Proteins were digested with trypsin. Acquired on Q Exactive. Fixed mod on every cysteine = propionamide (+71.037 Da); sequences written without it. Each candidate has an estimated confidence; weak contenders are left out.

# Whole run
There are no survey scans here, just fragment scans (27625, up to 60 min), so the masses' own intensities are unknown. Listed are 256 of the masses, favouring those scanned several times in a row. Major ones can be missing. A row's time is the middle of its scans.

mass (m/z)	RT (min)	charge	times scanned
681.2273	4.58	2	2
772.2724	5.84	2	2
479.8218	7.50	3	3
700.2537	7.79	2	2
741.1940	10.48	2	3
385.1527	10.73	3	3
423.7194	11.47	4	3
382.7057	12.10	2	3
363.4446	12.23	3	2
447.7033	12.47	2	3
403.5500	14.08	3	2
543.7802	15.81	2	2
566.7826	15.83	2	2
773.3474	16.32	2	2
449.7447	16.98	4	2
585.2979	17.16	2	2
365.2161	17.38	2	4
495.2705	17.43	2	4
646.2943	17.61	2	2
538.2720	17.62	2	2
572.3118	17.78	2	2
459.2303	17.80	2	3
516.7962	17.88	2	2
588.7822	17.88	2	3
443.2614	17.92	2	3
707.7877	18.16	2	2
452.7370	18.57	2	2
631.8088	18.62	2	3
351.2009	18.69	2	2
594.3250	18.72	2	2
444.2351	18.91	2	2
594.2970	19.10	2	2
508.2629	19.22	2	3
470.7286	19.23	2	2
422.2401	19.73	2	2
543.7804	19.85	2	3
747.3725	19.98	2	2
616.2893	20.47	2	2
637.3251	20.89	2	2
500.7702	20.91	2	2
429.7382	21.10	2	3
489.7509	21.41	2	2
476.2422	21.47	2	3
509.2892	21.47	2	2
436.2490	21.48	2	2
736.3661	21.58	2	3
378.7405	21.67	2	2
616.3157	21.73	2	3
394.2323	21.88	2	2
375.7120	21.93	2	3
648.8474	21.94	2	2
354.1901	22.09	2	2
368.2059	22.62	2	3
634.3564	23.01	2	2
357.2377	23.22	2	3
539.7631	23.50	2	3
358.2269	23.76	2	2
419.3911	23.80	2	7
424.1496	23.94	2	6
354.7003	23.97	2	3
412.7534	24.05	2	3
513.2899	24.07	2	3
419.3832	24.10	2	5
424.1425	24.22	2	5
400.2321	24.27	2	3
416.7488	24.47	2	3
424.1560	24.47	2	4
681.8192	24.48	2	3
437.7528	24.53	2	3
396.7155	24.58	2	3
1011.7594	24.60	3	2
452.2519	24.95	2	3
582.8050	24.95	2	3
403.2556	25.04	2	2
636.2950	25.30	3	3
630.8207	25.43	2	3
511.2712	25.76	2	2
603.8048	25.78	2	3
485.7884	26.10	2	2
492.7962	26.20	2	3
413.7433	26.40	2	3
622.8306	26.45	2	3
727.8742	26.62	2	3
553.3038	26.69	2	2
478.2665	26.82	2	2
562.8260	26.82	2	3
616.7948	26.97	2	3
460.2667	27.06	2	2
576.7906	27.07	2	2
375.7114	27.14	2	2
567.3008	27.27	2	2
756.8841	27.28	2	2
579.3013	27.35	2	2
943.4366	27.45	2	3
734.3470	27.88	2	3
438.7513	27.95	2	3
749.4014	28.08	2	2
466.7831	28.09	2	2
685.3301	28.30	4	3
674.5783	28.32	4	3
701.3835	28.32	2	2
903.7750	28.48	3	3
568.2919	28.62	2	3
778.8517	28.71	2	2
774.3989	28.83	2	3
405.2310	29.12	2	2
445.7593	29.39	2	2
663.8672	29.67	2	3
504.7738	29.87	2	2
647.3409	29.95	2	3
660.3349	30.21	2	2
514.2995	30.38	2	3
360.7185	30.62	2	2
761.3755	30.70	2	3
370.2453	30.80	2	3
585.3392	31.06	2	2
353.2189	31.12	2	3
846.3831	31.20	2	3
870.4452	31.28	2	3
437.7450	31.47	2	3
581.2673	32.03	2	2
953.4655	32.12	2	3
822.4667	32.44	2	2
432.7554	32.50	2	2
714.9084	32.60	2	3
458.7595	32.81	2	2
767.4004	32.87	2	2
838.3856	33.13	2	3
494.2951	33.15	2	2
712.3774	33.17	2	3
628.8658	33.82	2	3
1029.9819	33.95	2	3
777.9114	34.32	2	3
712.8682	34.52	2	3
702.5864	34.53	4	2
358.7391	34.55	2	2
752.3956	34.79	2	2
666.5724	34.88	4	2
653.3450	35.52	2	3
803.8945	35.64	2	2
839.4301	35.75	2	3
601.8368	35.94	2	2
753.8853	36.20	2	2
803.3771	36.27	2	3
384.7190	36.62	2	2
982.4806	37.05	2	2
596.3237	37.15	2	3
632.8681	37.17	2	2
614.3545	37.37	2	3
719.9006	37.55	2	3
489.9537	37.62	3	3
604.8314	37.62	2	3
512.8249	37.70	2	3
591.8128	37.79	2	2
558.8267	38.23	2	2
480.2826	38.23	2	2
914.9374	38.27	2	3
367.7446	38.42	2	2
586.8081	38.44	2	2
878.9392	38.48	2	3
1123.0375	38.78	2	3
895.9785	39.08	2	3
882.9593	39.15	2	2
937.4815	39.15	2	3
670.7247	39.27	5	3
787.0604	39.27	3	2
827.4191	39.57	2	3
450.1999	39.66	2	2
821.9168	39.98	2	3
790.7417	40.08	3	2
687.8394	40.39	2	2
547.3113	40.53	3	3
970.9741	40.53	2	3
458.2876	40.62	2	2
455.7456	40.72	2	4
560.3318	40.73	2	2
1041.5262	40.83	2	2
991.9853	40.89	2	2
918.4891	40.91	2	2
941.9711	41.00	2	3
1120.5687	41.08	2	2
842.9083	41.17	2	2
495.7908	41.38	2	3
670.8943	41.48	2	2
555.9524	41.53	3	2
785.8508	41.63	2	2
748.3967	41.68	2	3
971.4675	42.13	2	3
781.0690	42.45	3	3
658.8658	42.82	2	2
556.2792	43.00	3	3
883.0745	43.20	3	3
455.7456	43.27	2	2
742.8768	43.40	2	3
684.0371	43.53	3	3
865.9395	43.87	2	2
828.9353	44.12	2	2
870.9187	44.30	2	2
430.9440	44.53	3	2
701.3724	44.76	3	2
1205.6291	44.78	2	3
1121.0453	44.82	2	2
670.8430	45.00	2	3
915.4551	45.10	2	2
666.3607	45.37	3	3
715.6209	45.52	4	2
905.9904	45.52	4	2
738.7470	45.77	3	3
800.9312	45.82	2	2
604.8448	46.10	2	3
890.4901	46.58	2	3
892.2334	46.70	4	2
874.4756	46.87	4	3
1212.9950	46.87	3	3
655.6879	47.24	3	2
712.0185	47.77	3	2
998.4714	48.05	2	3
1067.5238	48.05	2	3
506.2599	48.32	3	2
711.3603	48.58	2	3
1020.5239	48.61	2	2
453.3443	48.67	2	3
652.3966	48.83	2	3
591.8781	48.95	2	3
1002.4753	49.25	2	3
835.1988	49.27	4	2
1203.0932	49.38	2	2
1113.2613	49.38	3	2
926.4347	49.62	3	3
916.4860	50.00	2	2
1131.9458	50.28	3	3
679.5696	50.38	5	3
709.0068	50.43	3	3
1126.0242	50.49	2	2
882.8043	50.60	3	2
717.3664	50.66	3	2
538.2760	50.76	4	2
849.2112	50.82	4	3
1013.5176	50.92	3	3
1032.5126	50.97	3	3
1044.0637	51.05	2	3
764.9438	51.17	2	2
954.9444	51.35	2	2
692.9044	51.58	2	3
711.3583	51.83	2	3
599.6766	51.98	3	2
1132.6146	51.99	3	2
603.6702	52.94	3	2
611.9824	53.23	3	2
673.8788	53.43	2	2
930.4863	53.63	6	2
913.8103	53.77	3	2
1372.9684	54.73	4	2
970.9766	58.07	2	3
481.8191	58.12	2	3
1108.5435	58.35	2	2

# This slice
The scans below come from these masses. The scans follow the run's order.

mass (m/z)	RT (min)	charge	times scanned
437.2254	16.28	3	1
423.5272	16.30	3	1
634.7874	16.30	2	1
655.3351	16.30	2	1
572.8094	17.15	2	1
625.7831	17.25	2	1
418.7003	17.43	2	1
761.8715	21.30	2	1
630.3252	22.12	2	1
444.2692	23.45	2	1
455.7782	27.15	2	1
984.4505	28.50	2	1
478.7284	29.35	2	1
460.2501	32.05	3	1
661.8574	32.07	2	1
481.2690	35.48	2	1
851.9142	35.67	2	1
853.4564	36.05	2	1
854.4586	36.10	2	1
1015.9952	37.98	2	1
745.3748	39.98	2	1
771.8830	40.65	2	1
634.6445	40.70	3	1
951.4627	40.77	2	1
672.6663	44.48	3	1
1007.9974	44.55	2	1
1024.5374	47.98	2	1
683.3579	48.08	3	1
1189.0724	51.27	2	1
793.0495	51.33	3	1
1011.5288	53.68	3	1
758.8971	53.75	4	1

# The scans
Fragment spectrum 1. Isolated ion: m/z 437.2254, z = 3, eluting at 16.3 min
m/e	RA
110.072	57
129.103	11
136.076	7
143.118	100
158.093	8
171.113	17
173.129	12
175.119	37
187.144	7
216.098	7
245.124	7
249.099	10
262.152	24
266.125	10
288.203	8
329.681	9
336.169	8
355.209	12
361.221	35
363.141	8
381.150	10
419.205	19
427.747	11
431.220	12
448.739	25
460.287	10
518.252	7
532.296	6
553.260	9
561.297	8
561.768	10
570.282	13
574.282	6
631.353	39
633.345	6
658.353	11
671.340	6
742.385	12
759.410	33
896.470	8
Labelled peaks: a2 (143.12), H immonium (110.07), y6 (631.35), y1 (175.12), y3 (361.22), y7 (759.41), y8 2+ (448.74), y2 (262.15), b2 (171.11), y10 2+ (570.28), y7-NH3 (742.39), p-H2O 3+ (431.22), y10-NH3 2+ (561.77), y4 (460.29), HQ internal (266.13), NEH internal (381.15), NEH-H2O internal (363.14), y1-NH3 (158.09), y8 (896.47), y2-NH3 (245.12)
Leading candidate: GLNEHQGNVVSR, confident

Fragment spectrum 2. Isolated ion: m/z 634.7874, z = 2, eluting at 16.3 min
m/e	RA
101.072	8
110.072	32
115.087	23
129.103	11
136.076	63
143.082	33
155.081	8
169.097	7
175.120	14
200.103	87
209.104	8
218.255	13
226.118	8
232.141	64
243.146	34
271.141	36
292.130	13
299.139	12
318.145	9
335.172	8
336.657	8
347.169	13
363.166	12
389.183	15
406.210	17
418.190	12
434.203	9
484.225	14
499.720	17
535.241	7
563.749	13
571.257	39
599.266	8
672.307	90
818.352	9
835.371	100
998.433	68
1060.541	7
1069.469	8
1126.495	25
Labelled peaks: y7 (835.37), y6 (672.31), b3 (200.10), y8 (998.43), y2 (232.14), Y immonium (136.08), y5 (571.26), b4 (271.14), a4 (243.15), b2 (143.08), H immonium (110.07), y10 (1126.50), a2 (115.09), y8 2+ (499.72), a5 (406.21), y4 (484.23), y1 (175.12), GAY internal (292.13), y3 (347.17), y10 2+ (563.75), y7 2+ (418.19), AGAY internal (363.17), b5 (434.20), y7-NH3 (818.35), y11 2+ (599.27), y9 (1069.47), y6 2+ (336.66), y9 2+ (535.24)
Leading candidate: AAGAYYTSHDGR, confident

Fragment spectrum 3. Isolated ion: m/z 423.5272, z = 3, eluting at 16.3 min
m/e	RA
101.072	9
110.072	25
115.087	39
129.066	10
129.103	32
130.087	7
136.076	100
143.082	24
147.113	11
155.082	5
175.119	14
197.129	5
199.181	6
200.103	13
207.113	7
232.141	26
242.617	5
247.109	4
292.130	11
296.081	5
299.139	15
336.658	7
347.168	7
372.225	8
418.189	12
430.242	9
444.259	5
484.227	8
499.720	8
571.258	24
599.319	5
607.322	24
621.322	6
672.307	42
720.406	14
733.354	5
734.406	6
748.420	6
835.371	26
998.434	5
The same neutral mass as scan 2, at another charge and at about the same time. The peaks in common include scan 2's y4, y5, y6, y6 2+, y7, y7 2+, y8 and y8 2+.
Labelled peaks: Y immonium (136.08), y6 (672.31), a2 (115.09), y2 (232.14), y7 (835.37), H immonium (110.07), y5 (571.26), b2 (143.08), y1 (175.12), b3 (200.10), y7 2+ (418.19), GAY internal (292.13), AG internal (129.07), AG-CO internal (101.07), y8 2+ (499.72), y4 (484.23), y3 (347.17), y6 2+ (336.66), y8 (998.43), y4 2+ (242.62)
Leading candidate: AAGAYYTSHDGR, confident

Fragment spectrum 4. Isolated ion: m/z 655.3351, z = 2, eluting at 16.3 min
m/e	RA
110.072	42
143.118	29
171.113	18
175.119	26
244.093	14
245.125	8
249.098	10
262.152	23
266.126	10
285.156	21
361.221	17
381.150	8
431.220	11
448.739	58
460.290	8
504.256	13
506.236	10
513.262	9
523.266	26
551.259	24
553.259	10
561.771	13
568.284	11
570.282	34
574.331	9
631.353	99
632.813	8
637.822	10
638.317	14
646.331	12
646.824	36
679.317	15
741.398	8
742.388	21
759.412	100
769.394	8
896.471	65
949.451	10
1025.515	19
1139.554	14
The same neutral mass as scan 1, in a different charge state and at about the same time. The peaks in common include scan 1's y2, y3, y4, y6, y7, y8, y8 2+ and y10 2+.
Labelled peaks: y7 (759.41), y6 (631.35), y8 (896.47), y8 2+ (448.74), H immonium (110.07), p-NH3 2+ (646.82), y10 2+ (570.28), a2 (143.12), y1 (175.12), a5 (523.27), b5 (551.26), y2 (262.15), b3 (285.16), y7-NH3 (742.39), y9 (1025.52), b2 (171.11), y3 (361.22), b6 (679.32), NE internal (244.09), y10 (1139.55), y10-NH3 2+ (561.77), y9-H2O 2+ (504.26), p-H2O 2+ (646.33), b11 2+ (568.28), HQ internal (266.13), b9 (949.45), y9 2+ (513.26), y5 (574.33), y2-NH3 (245.13), NEH internal (381.15), y7-H2O (741.40), y4 (460.29)
Leading candidate: GLNEHQGNVVSR, confident

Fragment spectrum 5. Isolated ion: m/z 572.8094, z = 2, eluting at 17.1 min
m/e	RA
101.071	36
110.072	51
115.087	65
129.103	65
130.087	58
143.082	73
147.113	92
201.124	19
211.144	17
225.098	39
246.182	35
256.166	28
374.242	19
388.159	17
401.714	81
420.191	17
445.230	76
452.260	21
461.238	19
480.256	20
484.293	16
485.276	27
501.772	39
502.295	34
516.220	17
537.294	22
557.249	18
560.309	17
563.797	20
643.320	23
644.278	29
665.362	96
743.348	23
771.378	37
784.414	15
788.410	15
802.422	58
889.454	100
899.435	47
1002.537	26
Labelled peaks: y7 (889.45), y5 (665.36), y1 (147.11), y6 2+ (401.71), y7 2+ (445.23), b2 (143.08), y1-H2O (129.10), a2 (115.09), y6 (802.42), y1-NH3 (130.09), H immonium (110.07), b8 (899.44), y8 2+ (501.77), SH internal (225.10), b7 (771.38), Q immonium (101.07), y2 (246.18), y4 (502.30), b3 (256.17), y4-NH3 (485.28), y8 (1002.54), b6 (643.32), y9 2+ (537.29), a5 (452.26), b5 (480.26), y3 (374.24), LS internal (201.12), HYQQ internal (557.25), SHY internal (388.16), YQQ internal (420.19), SHYQ internal (516.22)
Leading candidate: AALSHYQQVK, confident

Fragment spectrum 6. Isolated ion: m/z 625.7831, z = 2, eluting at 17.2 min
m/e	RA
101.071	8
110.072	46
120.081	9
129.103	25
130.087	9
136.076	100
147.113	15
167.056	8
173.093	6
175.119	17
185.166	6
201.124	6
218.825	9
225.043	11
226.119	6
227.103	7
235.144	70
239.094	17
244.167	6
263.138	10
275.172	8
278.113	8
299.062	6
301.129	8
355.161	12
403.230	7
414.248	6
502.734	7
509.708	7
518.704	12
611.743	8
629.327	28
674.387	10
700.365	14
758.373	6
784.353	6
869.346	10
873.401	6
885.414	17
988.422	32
Labelled peaks: Y immonium (136.08), a2 (235.14), y9 (988.42), y6 (629.33), y1-H2O (129.10), y1 (147.11), PEQ internal (355.16), b2 (263.14), y1-NH3 (130.09), y3 (275.17), Q immonium (101.07), y4 (403.23), EP internal (227.10), y7 (758.37), y8 (873.40)
Leading candidate: YVDDEPEQAGK, confident

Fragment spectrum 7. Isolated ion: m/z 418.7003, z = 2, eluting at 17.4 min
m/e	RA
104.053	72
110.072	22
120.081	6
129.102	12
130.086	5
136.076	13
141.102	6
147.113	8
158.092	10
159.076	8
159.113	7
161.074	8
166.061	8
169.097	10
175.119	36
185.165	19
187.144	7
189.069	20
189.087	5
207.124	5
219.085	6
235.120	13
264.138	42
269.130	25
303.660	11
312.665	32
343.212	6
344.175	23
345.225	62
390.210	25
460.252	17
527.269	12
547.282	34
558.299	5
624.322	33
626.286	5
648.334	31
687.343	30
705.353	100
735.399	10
Labelled peaks: y7 (705.35), M immonium (104.05), y3 (345.23), y1 (175.12), y5 (547.28), y6 (648.33), y7-H2O (687.34), y7-H2O 2+ (344.18), b2 (189.07), y4 (460.25), y1-NH3 (158.09), a2 (161.07), GT internal (159.08), TS internal (189.09)
Leading candidate: MGTSDAVR, confident

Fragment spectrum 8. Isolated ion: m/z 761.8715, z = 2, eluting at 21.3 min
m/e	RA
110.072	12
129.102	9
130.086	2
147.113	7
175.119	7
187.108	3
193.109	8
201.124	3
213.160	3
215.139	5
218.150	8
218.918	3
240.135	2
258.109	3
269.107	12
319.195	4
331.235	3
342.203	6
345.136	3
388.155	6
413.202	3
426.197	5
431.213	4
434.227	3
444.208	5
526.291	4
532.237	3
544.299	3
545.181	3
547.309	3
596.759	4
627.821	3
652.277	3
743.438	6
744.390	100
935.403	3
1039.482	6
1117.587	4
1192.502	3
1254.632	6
Labelled peaks: none
Leading candidate: no reliable match

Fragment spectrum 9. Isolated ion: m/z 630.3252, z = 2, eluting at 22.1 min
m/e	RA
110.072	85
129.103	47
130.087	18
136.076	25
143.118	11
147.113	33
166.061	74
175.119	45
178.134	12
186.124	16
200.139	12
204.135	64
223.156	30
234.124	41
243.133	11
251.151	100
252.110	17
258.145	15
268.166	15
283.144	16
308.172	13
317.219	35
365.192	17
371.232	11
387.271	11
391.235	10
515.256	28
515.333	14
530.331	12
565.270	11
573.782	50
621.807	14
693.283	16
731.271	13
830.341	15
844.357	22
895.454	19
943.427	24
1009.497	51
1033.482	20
Labelled peaks: b2 (251.15), H immonium (110.07), y2 (204.14), y9 (1009.50), y10 2+ (573.78), y1-H2O (129.10), y3 (317.22), y1 (147.11), a2 (223.16), Y immonium (136.08), b8 (943.43), b7 (844.36), y8 (895.45), y1-NH3 (130.09), HN internal (252.11), b3 (365.19), y2-H2O (186.12), p-NH3 2+ (621.81), y5 (530.33), y10-NH3 2+ (565.27)
Leading candidate: IHNSYDNVLGK, confident

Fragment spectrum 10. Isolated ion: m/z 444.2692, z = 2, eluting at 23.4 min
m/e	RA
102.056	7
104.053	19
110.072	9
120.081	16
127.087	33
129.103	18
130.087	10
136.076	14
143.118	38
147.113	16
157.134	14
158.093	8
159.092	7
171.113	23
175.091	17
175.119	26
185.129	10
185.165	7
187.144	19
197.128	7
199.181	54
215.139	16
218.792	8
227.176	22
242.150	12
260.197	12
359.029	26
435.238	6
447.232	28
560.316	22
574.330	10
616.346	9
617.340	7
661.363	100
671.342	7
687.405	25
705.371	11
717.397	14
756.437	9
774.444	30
Labelled peaks: y6 (661.36), a2 (199.18), y7 (774.44), y4 (447.23), y1 (175.12), b2 (227.18), y5 (560.32), y7-H2O (756.44), y1-NH3 (158.09)
Leading candidate: ILTLSQGR, confident

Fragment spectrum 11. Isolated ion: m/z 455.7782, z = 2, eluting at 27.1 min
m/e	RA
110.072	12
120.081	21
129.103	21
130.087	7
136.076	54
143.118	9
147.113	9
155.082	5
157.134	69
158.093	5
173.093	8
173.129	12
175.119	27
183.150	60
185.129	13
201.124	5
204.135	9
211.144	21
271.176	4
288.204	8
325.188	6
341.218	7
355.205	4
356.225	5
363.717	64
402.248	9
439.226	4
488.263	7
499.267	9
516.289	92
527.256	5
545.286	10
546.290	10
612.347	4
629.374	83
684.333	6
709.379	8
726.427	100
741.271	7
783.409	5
Labelled peaks: y6 (726.43), y4 (516.29), y5 (629.37), a2 (157.13), y6 2+ (363.72), IP-CO internal (183.15), y1 (175.12), IP internal (211.14), b2 (185.13), y4-NH3 (499.27), y3 (402.25), y2 (288.20), PLN internal (325.19), y1-NH3 (158.09), y6-NH3 2+ (355.21), y2-NH3 (271.18), y5-NH3 (612.35)
Leading candidate: AIPLNNLR, confident

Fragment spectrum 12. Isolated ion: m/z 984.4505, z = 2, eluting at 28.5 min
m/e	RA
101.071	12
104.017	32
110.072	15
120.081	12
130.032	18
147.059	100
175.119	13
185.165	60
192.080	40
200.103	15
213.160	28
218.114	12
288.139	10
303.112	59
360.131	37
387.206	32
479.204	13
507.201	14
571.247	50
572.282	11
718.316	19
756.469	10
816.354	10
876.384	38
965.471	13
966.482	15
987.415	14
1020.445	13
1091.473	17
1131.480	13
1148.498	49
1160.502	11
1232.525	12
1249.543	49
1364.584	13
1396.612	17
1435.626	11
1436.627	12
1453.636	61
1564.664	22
Labelled peaks: y14 (1453.64), a2 (185.17), CQ internal (303.11), y5 (571.25), y11 (1148.50), y12 (1249.54), y8 (876.38), CQG internal (360.13), b3 (387.21), b2 (213.16), y15-NH3 (1564.66), y6 (718.32), y13 (1396.61), y10 (1091.47), y2-H2O (200.10), H immonium (110.07), y9-NH3 (987.42), CQGF internal (507.20), y11-NH3 (1131.48), y12-NH3 (1232.53), Q immonium (101.07), y2 (218.11), F immonium (120.08), y14-H2O iso1 (1436.63), b5 (572.28), y14-H2O (1435.63), IC internal (288.14)
Leading candidate: VICQGFTGSQGTFHSEQA, confident

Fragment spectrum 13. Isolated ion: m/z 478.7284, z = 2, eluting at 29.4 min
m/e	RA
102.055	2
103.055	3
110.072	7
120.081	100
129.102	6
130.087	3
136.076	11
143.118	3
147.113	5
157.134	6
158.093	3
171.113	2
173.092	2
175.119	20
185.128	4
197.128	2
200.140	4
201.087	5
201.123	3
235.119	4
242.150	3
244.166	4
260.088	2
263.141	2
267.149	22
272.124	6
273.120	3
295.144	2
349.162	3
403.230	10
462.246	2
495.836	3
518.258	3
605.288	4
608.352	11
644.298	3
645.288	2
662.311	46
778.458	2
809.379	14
Labelled peaks: F immonium (120.08), y6 (662.31), a2 (267.15), y1 (175.12), y7 (809.38), y3 (403.23), y5 (605.29), y2-NH3 (273.12), y6-H2O (644.30), y1-NH3 (158.09), y4 (518.26), b2 (295.14), y6-NH3 (645.29), GSD internal (260.09)
Leading candidate: FFGSDIDR, confident

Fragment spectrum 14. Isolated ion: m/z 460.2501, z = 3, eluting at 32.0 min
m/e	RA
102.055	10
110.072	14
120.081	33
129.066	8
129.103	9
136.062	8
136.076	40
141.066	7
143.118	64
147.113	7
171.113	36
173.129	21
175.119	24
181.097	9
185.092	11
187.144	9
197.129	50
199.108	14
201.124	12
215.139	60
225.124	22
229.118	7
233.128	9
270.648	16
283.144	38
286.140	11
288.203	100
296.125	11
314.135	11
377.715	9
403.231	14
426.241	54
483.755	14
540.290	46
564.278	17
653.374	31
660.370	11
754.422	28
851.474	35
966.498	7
Labelled peaks: y2 (288.20), LG-CO internal (143.12), a2 (215.14), y7 2+ (426.24), y4 (540.29), LG internal (171.11), y7 (851.47), y5 (653.37), y6 (754.42), y1 (175.12), b2-H2O (225.12), PTIHD internal (564.28), y4 2+ (270.65), y8 2+ (483.76), PT internal (199.11), y3 (403.23), H immonium (110.07), LD-CO internal (201.12), DPT-H2O internal (296.13), GLD internal (286.14), DPT internal (314.14), a1 (102.06), y6 2+ (377.72), PT-H2O internal (181.10), LD internal (229.12), y8 (966.50)
Leading candidate: ELGLDPTIHDIR, confident

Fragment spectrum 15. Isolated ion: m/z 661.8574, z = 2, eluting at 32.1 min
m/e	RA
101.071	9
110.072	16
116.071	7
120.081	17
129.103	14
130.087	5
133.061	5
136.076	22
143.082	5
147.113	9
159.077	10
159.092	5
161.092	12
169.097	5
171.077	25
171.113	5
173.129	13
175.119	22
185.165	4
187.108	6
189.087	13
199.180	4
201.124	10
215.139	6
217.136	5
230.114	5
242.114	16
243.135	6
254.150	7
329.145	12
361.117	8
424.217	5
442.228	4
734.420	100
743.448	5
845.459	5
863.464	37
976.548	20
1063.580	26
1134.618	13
Labelled peaks: y6 (734.42), y7 (863.46), y9 (1063.58), b2-H2O (171.08), Y immonium (136.08), y1 (175.12), y8 (976.55), b3-H2O (242.11), SL-CO internal (173.13), b2 (189.09), y10 (1134.62), a2 (161.09), b4-H2O (329.15), SL internal (201.12), SA internal (159.08), LE internal (243.14), LE-CO internal (215.14), y7-H2O (845.46), b5-H2O (442.23)
Leading candidate: TSASLEPSYVLR, fairly confident

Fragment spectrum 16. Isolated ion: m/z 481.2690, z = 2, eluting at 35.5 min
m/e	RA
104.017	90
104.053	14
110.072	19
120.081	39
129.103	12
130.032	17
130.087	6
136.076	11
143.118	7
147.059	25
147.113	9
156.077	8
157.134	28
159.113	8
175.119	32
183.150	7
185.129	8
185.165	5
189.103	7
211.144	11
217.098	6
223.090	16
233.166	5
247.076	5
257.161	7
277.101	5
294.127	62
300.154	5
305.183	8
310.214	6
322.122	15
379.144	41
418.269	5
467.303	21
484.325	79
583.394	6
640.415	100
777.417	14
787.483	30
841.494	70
Labelled peaks: y6 (640.42), y4 (484.33), a2 (294.13), b3 (379.14), F immonium (120.08), y1 (175.12), y7 (787.48), a1 (147.06), y4-NH3 (467.30), b2 (322.12), PL internal (211.14), y2-NH3 (257.16), PL-CO internal (183.15), VPL internal (310.21), y5 (583.39)
Leading candidate: CFGVPLVR, confident

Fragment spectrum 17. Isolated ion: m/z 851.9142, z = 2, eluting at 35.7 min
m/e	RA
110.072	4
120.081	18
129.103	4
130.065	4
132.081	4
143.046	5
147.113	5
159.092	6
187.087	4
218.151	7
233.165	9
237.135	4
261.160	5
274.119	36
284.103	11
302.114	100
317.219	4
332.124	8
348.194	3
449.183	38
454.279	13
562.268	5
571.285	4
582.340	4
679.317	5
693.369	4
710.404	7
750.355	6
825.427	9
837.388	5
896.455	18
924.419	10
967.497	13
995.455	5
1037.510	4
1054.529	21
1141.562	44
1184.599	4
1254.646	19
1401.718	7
Labelled peaks: b2 (302.11), y11 (1141.56), b3 (449.18), a2 (274.12), y10 (1054.53), y12 (1254.65), y8 (896.46), F immonium (120.08), y9 (967.50), y4 (454.28), b2-H2O (284.10), FL-CO internal (233.17), y7 (825.43), y2 (218.15), y13 (1401.72), W immonium (159.09), b4 (562.27), FL internal (261.16), y1 (147.11), y10-NH3 (1037.51), y3 (317.22), y5 (582.34), y1-H2O (129.10), y6-NH3 (693.37), H immonium (110.07), y11 2+ (571.29), HV internal (237.14), FLS internal (348.19)
Leading candidate: DWFLSSAADQQHVAK, confident

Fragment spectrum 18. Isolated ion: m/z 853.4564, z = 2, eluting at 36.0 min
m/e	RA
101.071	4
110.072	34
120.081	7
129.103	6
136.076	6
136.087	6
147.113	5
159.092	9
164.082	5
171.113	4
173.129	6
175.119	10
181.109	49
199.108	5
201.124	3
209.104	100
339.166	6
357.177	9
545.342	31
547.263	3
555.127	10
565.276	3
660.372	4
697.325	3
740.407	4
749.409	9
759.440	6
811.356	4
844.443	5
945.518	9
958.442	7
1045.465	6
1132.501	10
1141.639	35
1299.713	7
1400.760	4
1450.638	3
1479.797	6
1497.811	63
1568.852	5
Labelled peaks: b2 (209.10), y14 (1497.81), a2 (181.11), y10 (1141.64), H immonium (110.07), y5 (545.34), y1 (175.12), y14 2+ (749.41), W immonium (159.09), PTGT internal (357.18), y8 (945.52), y12 (1299.71), y14-H2O (1479.80), y7 (759.44), p-H2O 2+ (844.44), y15 (1568.85), PT internal (199.11), y6 (660.37), y13 (1400.76), y14-H2O 2+ (740.41), PT-CO internal (171.11), b6-H2O (547.26), b6 (565.28)
Leading candidate: HAPTGTPVWVDGVLTR, confident
Looks chimeric with: GSLGGGFSSGGFSGGSFSR, charge 2, m/z 854.39; its peaks: y7 (697.33), y10 (958.44), y12 (1132.50), y16 (1450.64)

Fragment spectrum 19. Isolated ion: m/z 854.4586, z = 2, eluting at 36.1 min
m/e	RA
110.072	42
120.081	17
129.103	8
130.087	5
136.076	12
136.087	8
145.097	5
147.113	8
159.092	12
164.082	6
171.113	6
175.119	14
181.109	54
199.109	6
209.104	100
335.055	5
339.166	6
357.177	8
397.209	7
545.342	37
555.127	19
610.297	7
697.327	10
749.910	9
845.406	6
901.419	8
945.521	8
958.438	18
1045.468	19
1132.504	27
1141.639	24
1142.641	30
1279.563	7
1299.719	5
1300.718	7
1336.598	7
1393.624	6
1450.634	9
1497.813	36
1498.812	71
Labelled peaks: b2 (209.10), y14 iso1 (1498.81), a2 (181.11), H immonium (110.07), y5 (545.34), y14 (1497.81), y10 iso1 (1142.64), y10 (1141.64), y1 (175.12), W immonium (159.09), PTGT internal (357.18), y8 (945.52), y12 iso1 (1300.72), PT-CO internal (171.11), PT internal (199.11), y12 (1299.72)
Leading candidate: HAPTGTPVWVDGVLTR as its M+2 isotope, fairly confident

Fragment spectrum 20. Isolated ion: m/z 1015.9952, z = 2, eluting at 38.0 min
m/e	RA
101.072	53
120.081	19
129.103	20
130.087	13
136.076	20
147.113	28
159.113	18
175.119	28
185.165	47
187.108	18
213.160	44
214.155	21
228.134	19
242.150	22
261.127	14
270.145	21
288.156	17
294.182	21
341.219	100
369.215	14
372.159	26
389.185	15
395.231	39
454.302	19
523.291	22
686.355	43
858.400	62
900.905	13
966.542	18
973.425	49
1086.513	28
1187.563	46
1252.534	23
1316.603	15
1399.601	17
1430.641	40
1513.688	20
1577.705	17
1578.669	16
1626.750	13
Labelled peaks: b3 (341.22), y7 (858.40), Q immonium (101.07), y8 (973.43), a2 (185.17), y10 (1187.56), b2 (213.16), y5 (686.36), y12 (1430.64), y3 (395.23), y9 (1086.51), y1 (147.11), QL internal (242.15), y4 (523.29), y2 (294.18), QL-CO internal (214.16), Y immonium (136.08), y13-CH4SO (1513.69), y1-H2O (129.10), b4 (454.30), VQ internal (228.13), F immonium (120.08), y13 (1577.71), y11 (1316.60), QLM(ox) internal (389.19), LM(ox) internal (261.13), y1-NH3 (130.09), y15-H2O 2+ (900.91)
Leading candidate: LVQLM(ox)NETLDGDYQTFK, confident

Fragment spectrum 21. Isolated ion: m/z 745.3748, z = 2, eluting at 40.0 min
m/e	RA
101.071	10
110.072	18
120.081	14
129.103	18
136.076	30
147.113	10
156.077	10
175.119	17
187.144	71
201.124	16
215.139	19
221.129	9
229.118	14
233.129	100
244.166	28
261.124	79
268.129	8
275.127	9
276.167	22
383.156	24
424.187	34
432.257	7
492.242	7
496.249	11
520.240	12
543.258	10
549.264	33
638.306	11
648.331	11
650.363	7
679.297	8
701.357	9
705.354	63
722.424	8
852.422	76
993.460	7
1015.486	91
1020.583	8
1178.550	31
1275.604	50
Labelled peaks: PY-CO internal (233.13), y9 (1015.49), PY internal (261.12), y8 (852.42), a2 (187.14), y7 (705.35), y11 (1275.60), PYY internal (424.19), y5 (549.26), y10 (1178.55), Y immonium (136.08), y2 (276.17), b2 (215.14), y1 (175.12), F immonium (120.08), y6 (648.33), y4 (492.24)
Leading candidate: TLPYYFGVGSETR, confident

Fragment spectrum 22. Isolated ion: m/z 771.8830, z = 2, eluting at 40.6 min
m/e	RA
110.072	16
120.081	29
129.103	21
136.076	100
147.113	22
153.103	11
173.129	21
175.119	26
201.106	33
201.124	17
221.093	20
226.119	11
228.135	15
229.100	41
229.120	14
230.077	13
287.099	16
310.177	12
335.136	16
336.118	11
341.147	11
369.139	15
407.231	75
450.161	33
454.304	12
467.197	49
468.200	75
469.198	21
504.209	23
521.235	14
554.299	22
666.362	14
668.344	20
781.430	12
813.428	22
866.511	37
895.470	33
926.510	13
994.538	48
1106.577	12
Labelled peaks: Y immonium (136.08), y3 (407.23), y8 (994.54), b4 (450.16), y7 (895.47), F immonium (120.08), y4 (554.30), y1 (147.11), y1-H2O (129.10), b2 (221.09), y5 (668.34), b3 (335.14), GND internal (287.10), NI internal (228.14), ND internal (230.08), y6 (781.43), y2 (310.18)
Leading candidate: YGNDVVNINFPYK, confident

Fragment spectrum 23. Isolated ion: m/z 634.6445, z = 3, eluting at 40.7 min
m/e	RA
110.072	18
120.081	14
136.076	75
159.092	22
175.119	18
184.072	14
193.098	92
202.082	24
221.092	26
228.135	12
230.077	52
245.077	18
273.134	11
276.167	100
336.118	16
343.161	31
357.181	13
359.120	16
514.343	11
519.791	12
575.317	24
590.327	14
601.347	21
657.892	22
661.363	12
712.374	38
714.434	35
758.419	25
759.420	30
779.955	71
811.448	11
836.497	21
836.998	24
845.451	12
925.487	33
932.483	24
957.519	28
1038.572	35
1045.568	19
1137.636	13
Labelled peaks: y2 (276.17), a2 (193.10), Y immonium (136.08), y6 (712.37), y9 (1038.57), y8 (925.49), b2 (221.09), y5 (575.32), W immonium (159.09), H immonium (110.07), y1 (175.12), N(deam)E internal (245.08), N(deam)EN internal (359.12), b3 (336.12), y10 (1137.64), y9 2+ (519.79), IN internal (228.14), y7 (811.45)
Leading candidate: GYN(deam)ENWVINVHAIDTR, leaning or GYNEN(deam)WVINVHAIDTR, doubtful

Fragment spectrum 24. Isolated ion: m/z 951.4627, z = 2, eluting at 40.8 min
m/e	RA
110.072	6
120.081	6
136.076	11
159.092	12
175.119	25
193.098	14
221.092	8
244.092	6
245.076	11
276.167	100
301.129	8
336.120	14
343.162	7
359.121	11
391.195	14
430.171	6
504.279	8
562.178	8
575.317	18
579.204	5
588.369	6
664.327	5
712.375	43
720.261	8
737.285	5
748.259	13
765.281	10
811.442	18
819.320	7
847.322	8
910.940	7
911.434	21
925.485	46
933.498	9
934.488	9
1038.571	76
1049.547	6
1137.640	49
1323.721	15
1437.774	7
Labelled peaks: y2 (276.17), y9 (1038.57), y10 (1137.64), y8 (925.49), y6 (712.38), y1 (175.12), y7 (811.44), y5 (575.32), y11 (1323.72), a2 (193.10), y3 (391.20), b3 (336.12), b6-NH3 (748.26), W immonium (159.09), N(deam)E internal (245.08), Y immonium (136.08), N(deam)EN internal (359.12), b6 (765.28), b7-NH3 (847.32), b5-NH3 (562.18), y4 (504.28), NW internal (301.13), b2 (221.09), y12 (1437.77), H immonium (110.07), EN internal (244.09), ENW internal (430.17), a6 (737.29), b5 (579.20)
Leading candidate: GYN(deam)ENWVINVHAIDTR, confident

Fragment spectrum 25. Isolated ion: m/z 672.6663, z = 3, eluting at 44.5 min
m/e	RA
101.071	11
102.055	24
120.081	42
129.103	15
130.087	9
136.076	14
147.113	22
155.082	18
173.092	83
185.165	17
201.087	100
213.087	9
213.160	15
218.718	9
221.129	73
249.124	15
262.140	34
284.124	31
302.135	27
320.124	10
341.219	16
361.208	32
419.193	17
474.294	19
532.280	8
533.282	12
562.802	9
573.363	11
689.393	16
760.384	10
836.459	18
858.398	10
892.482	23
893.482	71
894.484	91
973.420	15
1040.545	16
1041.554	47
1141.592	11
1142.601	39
Labelled peaks: F immonium (120.08), E immonium (102.06), y1 (147.11), a2 (185.17), b3 (341.22), y8 (973.42), b2 (213.16), y1-H2O (129.10), Y immonium (136.08), Q immonium (101.07), y7 (858.40), y1-NH3 (130.09)
Leading candidate: LVQLMNETLDGDYQTFK as its M+1 isotope, fairly confident

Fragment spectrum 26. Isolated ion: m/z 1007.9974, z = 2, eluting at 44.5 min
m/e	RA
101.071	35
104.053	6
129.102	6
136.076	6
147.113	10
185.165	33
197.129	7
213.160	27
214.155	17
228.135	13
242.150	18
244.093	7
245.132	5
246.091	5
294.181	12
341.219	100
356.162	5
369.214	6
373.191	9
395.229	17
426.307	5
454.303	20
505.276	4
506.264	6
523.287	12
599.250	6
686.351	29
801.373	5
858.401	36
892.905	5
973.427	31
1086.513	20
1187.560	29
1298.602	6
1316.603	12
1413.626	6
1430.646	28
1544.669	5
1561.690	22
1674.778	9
Relative to scan 20, the neutral mass is about 16.00 Da lighter. Recurring here: scan 20's y4, y5, y7, y8, y9, y10, y11 and y12. Shifted by that mass: that scan's y13 to 1561.69.
Labelled peaks: b3 (341.22), y7 (858.40), Q immonium (101.07), a2 (185.17), y8 (973.43), y5 (686.35), y10 (1187.56), y12 (1430.65), b2 (213.16), y13 (1561.69), b4 (454.30), y9 (1086.51), QL internal (242.15), QL-CO internal (214.16), y3 (395.23), VQ internal (228.14), y2 (294.18), y4 (523.29), y11 (1316.60), y1 (147.11), y14 (1674.78), QLM internal (373.19), NE internal (244.09), y12-NH3 (1413.63), M immonium (104.05), y4-NH3 (506.26), y1-H2O (129.10), Y immonium (136.08), y11-H2O (1298.60), LM internal (245.13), a4 (426.31), y6 (801.37), MN internal (246.09), y13-NH3 (1544.67), y15-H2O 2+ (892.91), y4-H2O (505.28)
Leading candidate: LVQLMNETLDGDYQTFK, confident

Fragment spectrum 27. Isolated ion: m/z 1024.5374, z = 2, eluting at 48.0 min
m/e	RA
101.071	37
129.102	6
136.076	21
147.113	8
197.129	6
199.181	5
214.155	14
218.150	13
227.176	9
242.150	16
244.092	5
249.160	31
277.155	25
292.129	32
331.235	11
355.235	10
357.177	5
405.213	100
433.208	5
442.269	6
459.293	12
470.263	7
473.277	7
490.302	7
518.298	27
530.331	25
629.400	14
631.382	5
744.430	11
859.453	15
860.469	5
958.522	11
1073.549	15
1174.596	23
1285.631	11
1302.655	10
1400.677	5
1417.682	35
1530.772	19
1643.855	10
Labelled peaks: b3 (405.21), Q immonium (101.07), y13 (1417.68), YQ internal (292.13), a2 (249.16), b4 (518.30), b2 (277.16), y5 (530.33), y11 (1174.60), Y immonium (136.08), y14 (1530.77), QL internal (242.15), y8 (859.45), y10 (1073.55), QL-CO internal (214.16), y6 (629.40), y2 (218.15), y4 (459.29), y3 (331.24), y12-NH3 (1285.63), y7 (744.43), y9 (958.52), y15 (1643.86), QLL internal (355.24), y12 (1302.66), LL internal (227.18), y1 (147.11), a4 (490.30), QLLD internal (470.26), y4-NH3 (442.27), y1-H2O (129.10), b5 (631.38), DQ internal (244.09), LL-CO internal (199.18), LDQ internal (357.18)
Leading candidate: IYQLLDQTDVDDVAQLAK, confident

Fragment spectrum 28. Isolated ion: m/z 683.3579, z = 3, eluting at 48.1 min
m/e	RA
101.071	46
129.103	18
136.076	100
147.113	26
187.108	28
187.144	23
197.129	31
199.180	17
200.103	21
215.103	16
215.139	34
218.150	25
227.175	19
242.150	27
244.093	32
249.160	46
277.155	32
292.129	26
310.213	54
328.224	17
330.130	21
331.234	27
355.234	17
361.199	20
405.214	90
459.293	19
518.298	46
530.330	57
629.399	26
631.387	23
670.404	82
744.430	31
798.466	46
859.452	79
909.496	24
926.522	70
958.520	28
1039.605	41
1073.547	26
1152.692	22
Same neutral mass as scan 27, at another charge and at about the same time. Shared peaks include scan 27's y3, y4, y5, y6, y7, y8, y9 and y10.
Labelled peaks: Y immonium (136.08), b3 (405.21), y8 (859.45), y5 (530.33), Q immonium (101.07), a2 (249.16), b4 (518.30), DQ internal (244.09), b2 (277.16), y7 (744.43), DV-CO internal (187.11), y9 (958.52), QL internal (242.15), y3 (331.23), y10 (1073.55), y1 (147.11), YQ internal (292.13), y6 (629.40), y2 (218.15), b5 (631.39), DVD internal (330.13), AQ internal (200.10), LL internal (227.18), y4 (459.29), y1-H2O (129.10), LL-CO internal (199.18), QLL internal (355.23), DV internal (215.10)
Leading candidate: IYQLLDQTDVDDVAQLAK, confident

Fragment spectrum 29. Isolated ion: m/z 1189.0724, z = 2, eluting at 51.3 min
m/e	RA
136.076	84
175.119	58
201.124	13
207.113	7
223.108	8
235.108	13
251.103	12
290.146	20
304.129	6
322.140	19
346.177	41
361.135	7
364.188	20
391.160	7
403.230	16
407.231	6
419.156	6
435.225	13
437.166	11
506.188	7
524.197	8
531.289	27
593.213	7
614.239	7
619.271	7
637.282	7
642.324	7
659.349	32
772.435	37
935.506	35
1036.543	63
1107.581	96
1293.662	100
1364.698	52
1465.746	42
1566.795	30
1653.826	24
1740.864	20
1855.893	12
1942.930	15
Labelled peaks: y10 (1293.66), y9 (1107.58), Y immonium (136.08), y8 (1036.54), y1 (175.12), y11 (1364.70), y12 (1465.75), b3-H2O (346.18), y6 (772.44), y5 (659.35), y13 (1566.80), y4 (531.29), y14 (1653.83), y15 (1740.86), y2 (290.15), b3 (364.19), SYA internal (322.14), y3 (403.23), y17 (1942.93), b2 (201.12), YA internal (235.11), b4 (435.23), y16 (1855.89), SY internal (251.10), YASD internal (437.17), SY-CO internal (223.11), y5-NH3 (642.32), b6-H2O (619.27), YA-CO internal (207.11), ASDS internal (361.14), b6 (637.28), SYA-H2O internal (304.13), a4 (407.23)
Leading candidate: LSYASDSSTTAWATYLQQIDR, confident

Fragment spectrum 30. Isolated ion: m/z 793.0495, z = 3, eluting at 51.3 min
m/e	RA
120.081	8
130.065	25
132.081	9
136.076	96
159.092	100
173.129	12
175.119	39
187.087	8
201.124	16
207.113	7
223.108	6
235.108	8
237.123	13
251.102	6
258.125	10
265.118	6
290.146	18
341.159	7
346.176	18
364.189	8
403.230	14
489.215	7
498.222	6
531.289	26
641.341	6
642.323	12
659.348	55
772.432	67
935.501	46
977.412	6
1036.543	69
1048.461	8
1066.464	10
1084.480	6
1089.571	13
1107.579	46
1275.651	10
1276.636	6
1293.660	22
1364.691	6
The same neutral mass as scan 29, in a different charge state and at about the same time. Shared peaks include that scan's y3, y4, y5, y6, y8, y9, y10 and y11.
Labelled peaks: W immonium (159.09), Y immonium (136.08), y8 (1036.54), y6 (772.43), y5 (659.35), y9 (1107.58), y7 (935.50), y1 (175.12), y4 (531.29), y10 (1293.66), b3-H2O (346.18), y2 (290.15), b2 (201.12), y3 (403.23), y9-H2O (1089.57), TY-CO internal (237.12), a2 (173.13), y5-NH3 (642.32), AW internal (258.13), y10-H2O (1275.65), b11-H2O (1066.46), b3 (364.19), YA internal (235.11), YA-CO internal (207.11), b11 (1084.48), TY internal (265.12), y10-NH3 (1276.64), SY internal (251.10), y5-H2O (641.34), y11 (1364.69), SY-CO internal (223.11)
Leading candidate: LSYASDSSTTAWATYLQQIDR, confident

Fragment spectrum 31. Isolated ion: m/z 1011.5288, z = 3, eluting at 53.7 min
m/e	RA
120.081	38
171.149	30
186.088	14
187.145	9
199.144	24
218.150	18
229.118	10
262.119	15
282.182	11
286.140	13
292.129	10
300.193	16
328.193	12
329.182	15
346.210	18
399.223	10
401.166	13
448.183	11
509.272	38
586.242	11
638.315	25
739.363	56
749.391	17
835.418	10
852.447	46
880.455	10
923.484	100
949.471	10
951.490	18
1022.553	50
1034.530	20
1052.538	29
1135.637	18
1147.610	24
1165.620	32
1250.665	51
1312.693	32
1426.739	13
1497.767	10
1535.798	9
Labelled peaks: y8 (923.48), y6 (739.36), y11 (1250.67), y9 (1022.55), y7 (852.45), F immonium (120.08), y4 (509.27), b12 (1312.69), b11 (1165.62), a2 (171.15), b10 (1052.54), y5 (638.32), b22 2+ (1147.61), b2 (199.14), b10-H2O (1034.53), y3 (346.21), y10 (1135.64), y2 (218.15), b9 (951.49), b14 2+ (749.39), b3 (300.19), FN internal (262.12), y3-NH3 (329.18), NA internal (186.09), DGID internal (401.17), DGI internal (286.14), b13 (1426.74), FNAD internal (448.18), b3-H2O (282.18), GIDL internal (399.22), ID internal (229.12), b18 2+ (949.47), YQ internal (292.13), b16 2+ (835.42), b8 (880.46), b14 (1497.77), y14 (1535.80)
Leading candidate: VVTIQDHSATLFNADGIDLVALTEYQAK, confident

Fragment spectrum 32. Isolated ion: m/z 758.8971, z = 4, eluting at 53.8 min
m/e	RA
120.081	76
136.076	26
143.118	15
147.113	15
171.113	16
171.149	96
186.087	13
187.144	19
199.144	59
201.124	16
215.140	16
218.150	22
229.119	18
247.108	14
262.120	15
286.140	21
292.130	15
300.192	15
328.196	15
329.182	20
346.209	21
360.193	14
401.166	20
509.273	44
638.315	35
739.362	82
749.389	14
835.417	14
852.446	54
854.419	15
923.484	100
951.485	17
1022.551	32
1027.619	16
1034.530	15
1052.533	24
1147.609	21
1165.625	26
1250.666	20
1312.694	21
Same neutral mass as scan 31, at another charge and at about the same time. The peaks in common include scan 31's y3, y4, y5, y6, y7, y8, y9 and y11.
Labelled peaks: y8 (923.48), a2 (171.15), y6 (739.36), F immonium (120.08), b2 (199.14), y7 (852.45), y4 (509.27), y5 (638.32), y9 (1022.55), b11 (1165.63), Y immonium (136.08), b10 (1052.53), y2 (218.15), b12 (1312.69), DGI internal (286.14), b22 2+ (1147.61), y3 (346.21), DGID internal (401.17), y11 (1250.67), y3-NH3 (329.18), TI-CO internal (187.14), ID internal (229.12), b9 (951.49), TI internal (215.14), y2-NH3 (201.12), GI internal (171.11), FN internal (262.12), YQ internal (292.13), y3-H2O (328.20), b3 (300.19), GI-CO internal (143.12), b10-H2O (1034.53), y1 (147.11), b16 2+ (835.42), b14 2+ (749.39), NA internal (186.09)
Leading candidate: VVTIQDHSATLFNADGIDLVALTEYQAK, confident

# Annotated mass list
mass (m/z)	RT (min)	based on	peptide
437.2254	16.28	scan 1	GLNEHQGNVVSR
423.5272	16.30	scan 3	AAGAYYTSHDGR
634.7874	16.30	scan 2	AAGAYYTSHDGR
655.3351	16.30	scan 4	GLNEHQGNVVSR
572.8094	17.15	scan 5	AALSHYQQVK
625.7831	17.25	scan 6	YVDDEPEQAGK
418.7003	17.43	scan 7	MGTSDAVR
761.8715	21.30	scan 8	not assigned
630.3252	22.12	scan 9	IHNSYDNVLGK
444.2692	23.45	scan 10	ILTLSQGR
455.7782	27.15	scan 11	AIPLNNLR
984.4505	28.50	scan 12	VICQGFTGSQGTFHSEQA
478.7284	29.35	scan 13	FFGSDIDR
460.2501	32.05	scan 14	ELGLDPTIHDIR
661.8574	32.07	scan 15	TSASLEPSYVLR
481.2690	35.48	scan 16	CFGVPLVR
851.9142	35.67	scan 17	DWFLSSAADQQHVAK
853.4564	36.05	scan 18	HAPTGTPVWVDGVLTR
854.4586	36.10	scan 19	HAPTGTPVWVDGVLTR as its M+2 isotope
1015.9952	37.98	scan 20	LVQLM(ox)NETLDGDYQTFK
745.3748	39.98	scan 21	TLPYYFGVGSETR
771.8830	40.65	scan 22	YGNDVVNINFPYK
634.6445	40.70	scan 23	GYN(deam)ENWVINVHAIDTR (uncertain)
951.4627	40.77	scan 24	GYN(deam)ENWVINVHAIDTR
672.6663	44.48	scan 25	LVQLMNETLDGDYQTFK as its M+1 isotope
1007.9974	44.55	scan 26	LVQLMNETLDGDYQTFK
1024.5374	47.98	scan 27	IYQLLDQTDVDDVAQLAK
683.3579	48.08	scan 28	IYQLLDQTDVDDVAQLAK
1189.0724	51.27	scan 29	LSYASDSSTTAWATYLQQIDR
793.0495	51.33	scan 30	LSYASDSSTTAWATYLQQIDR
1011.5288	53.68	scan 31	VVTIQDHSATLFNADGIDLVALTEYQAK
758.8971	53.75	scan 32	VVTIQDHSATLFNADGIDLVALTEYQAK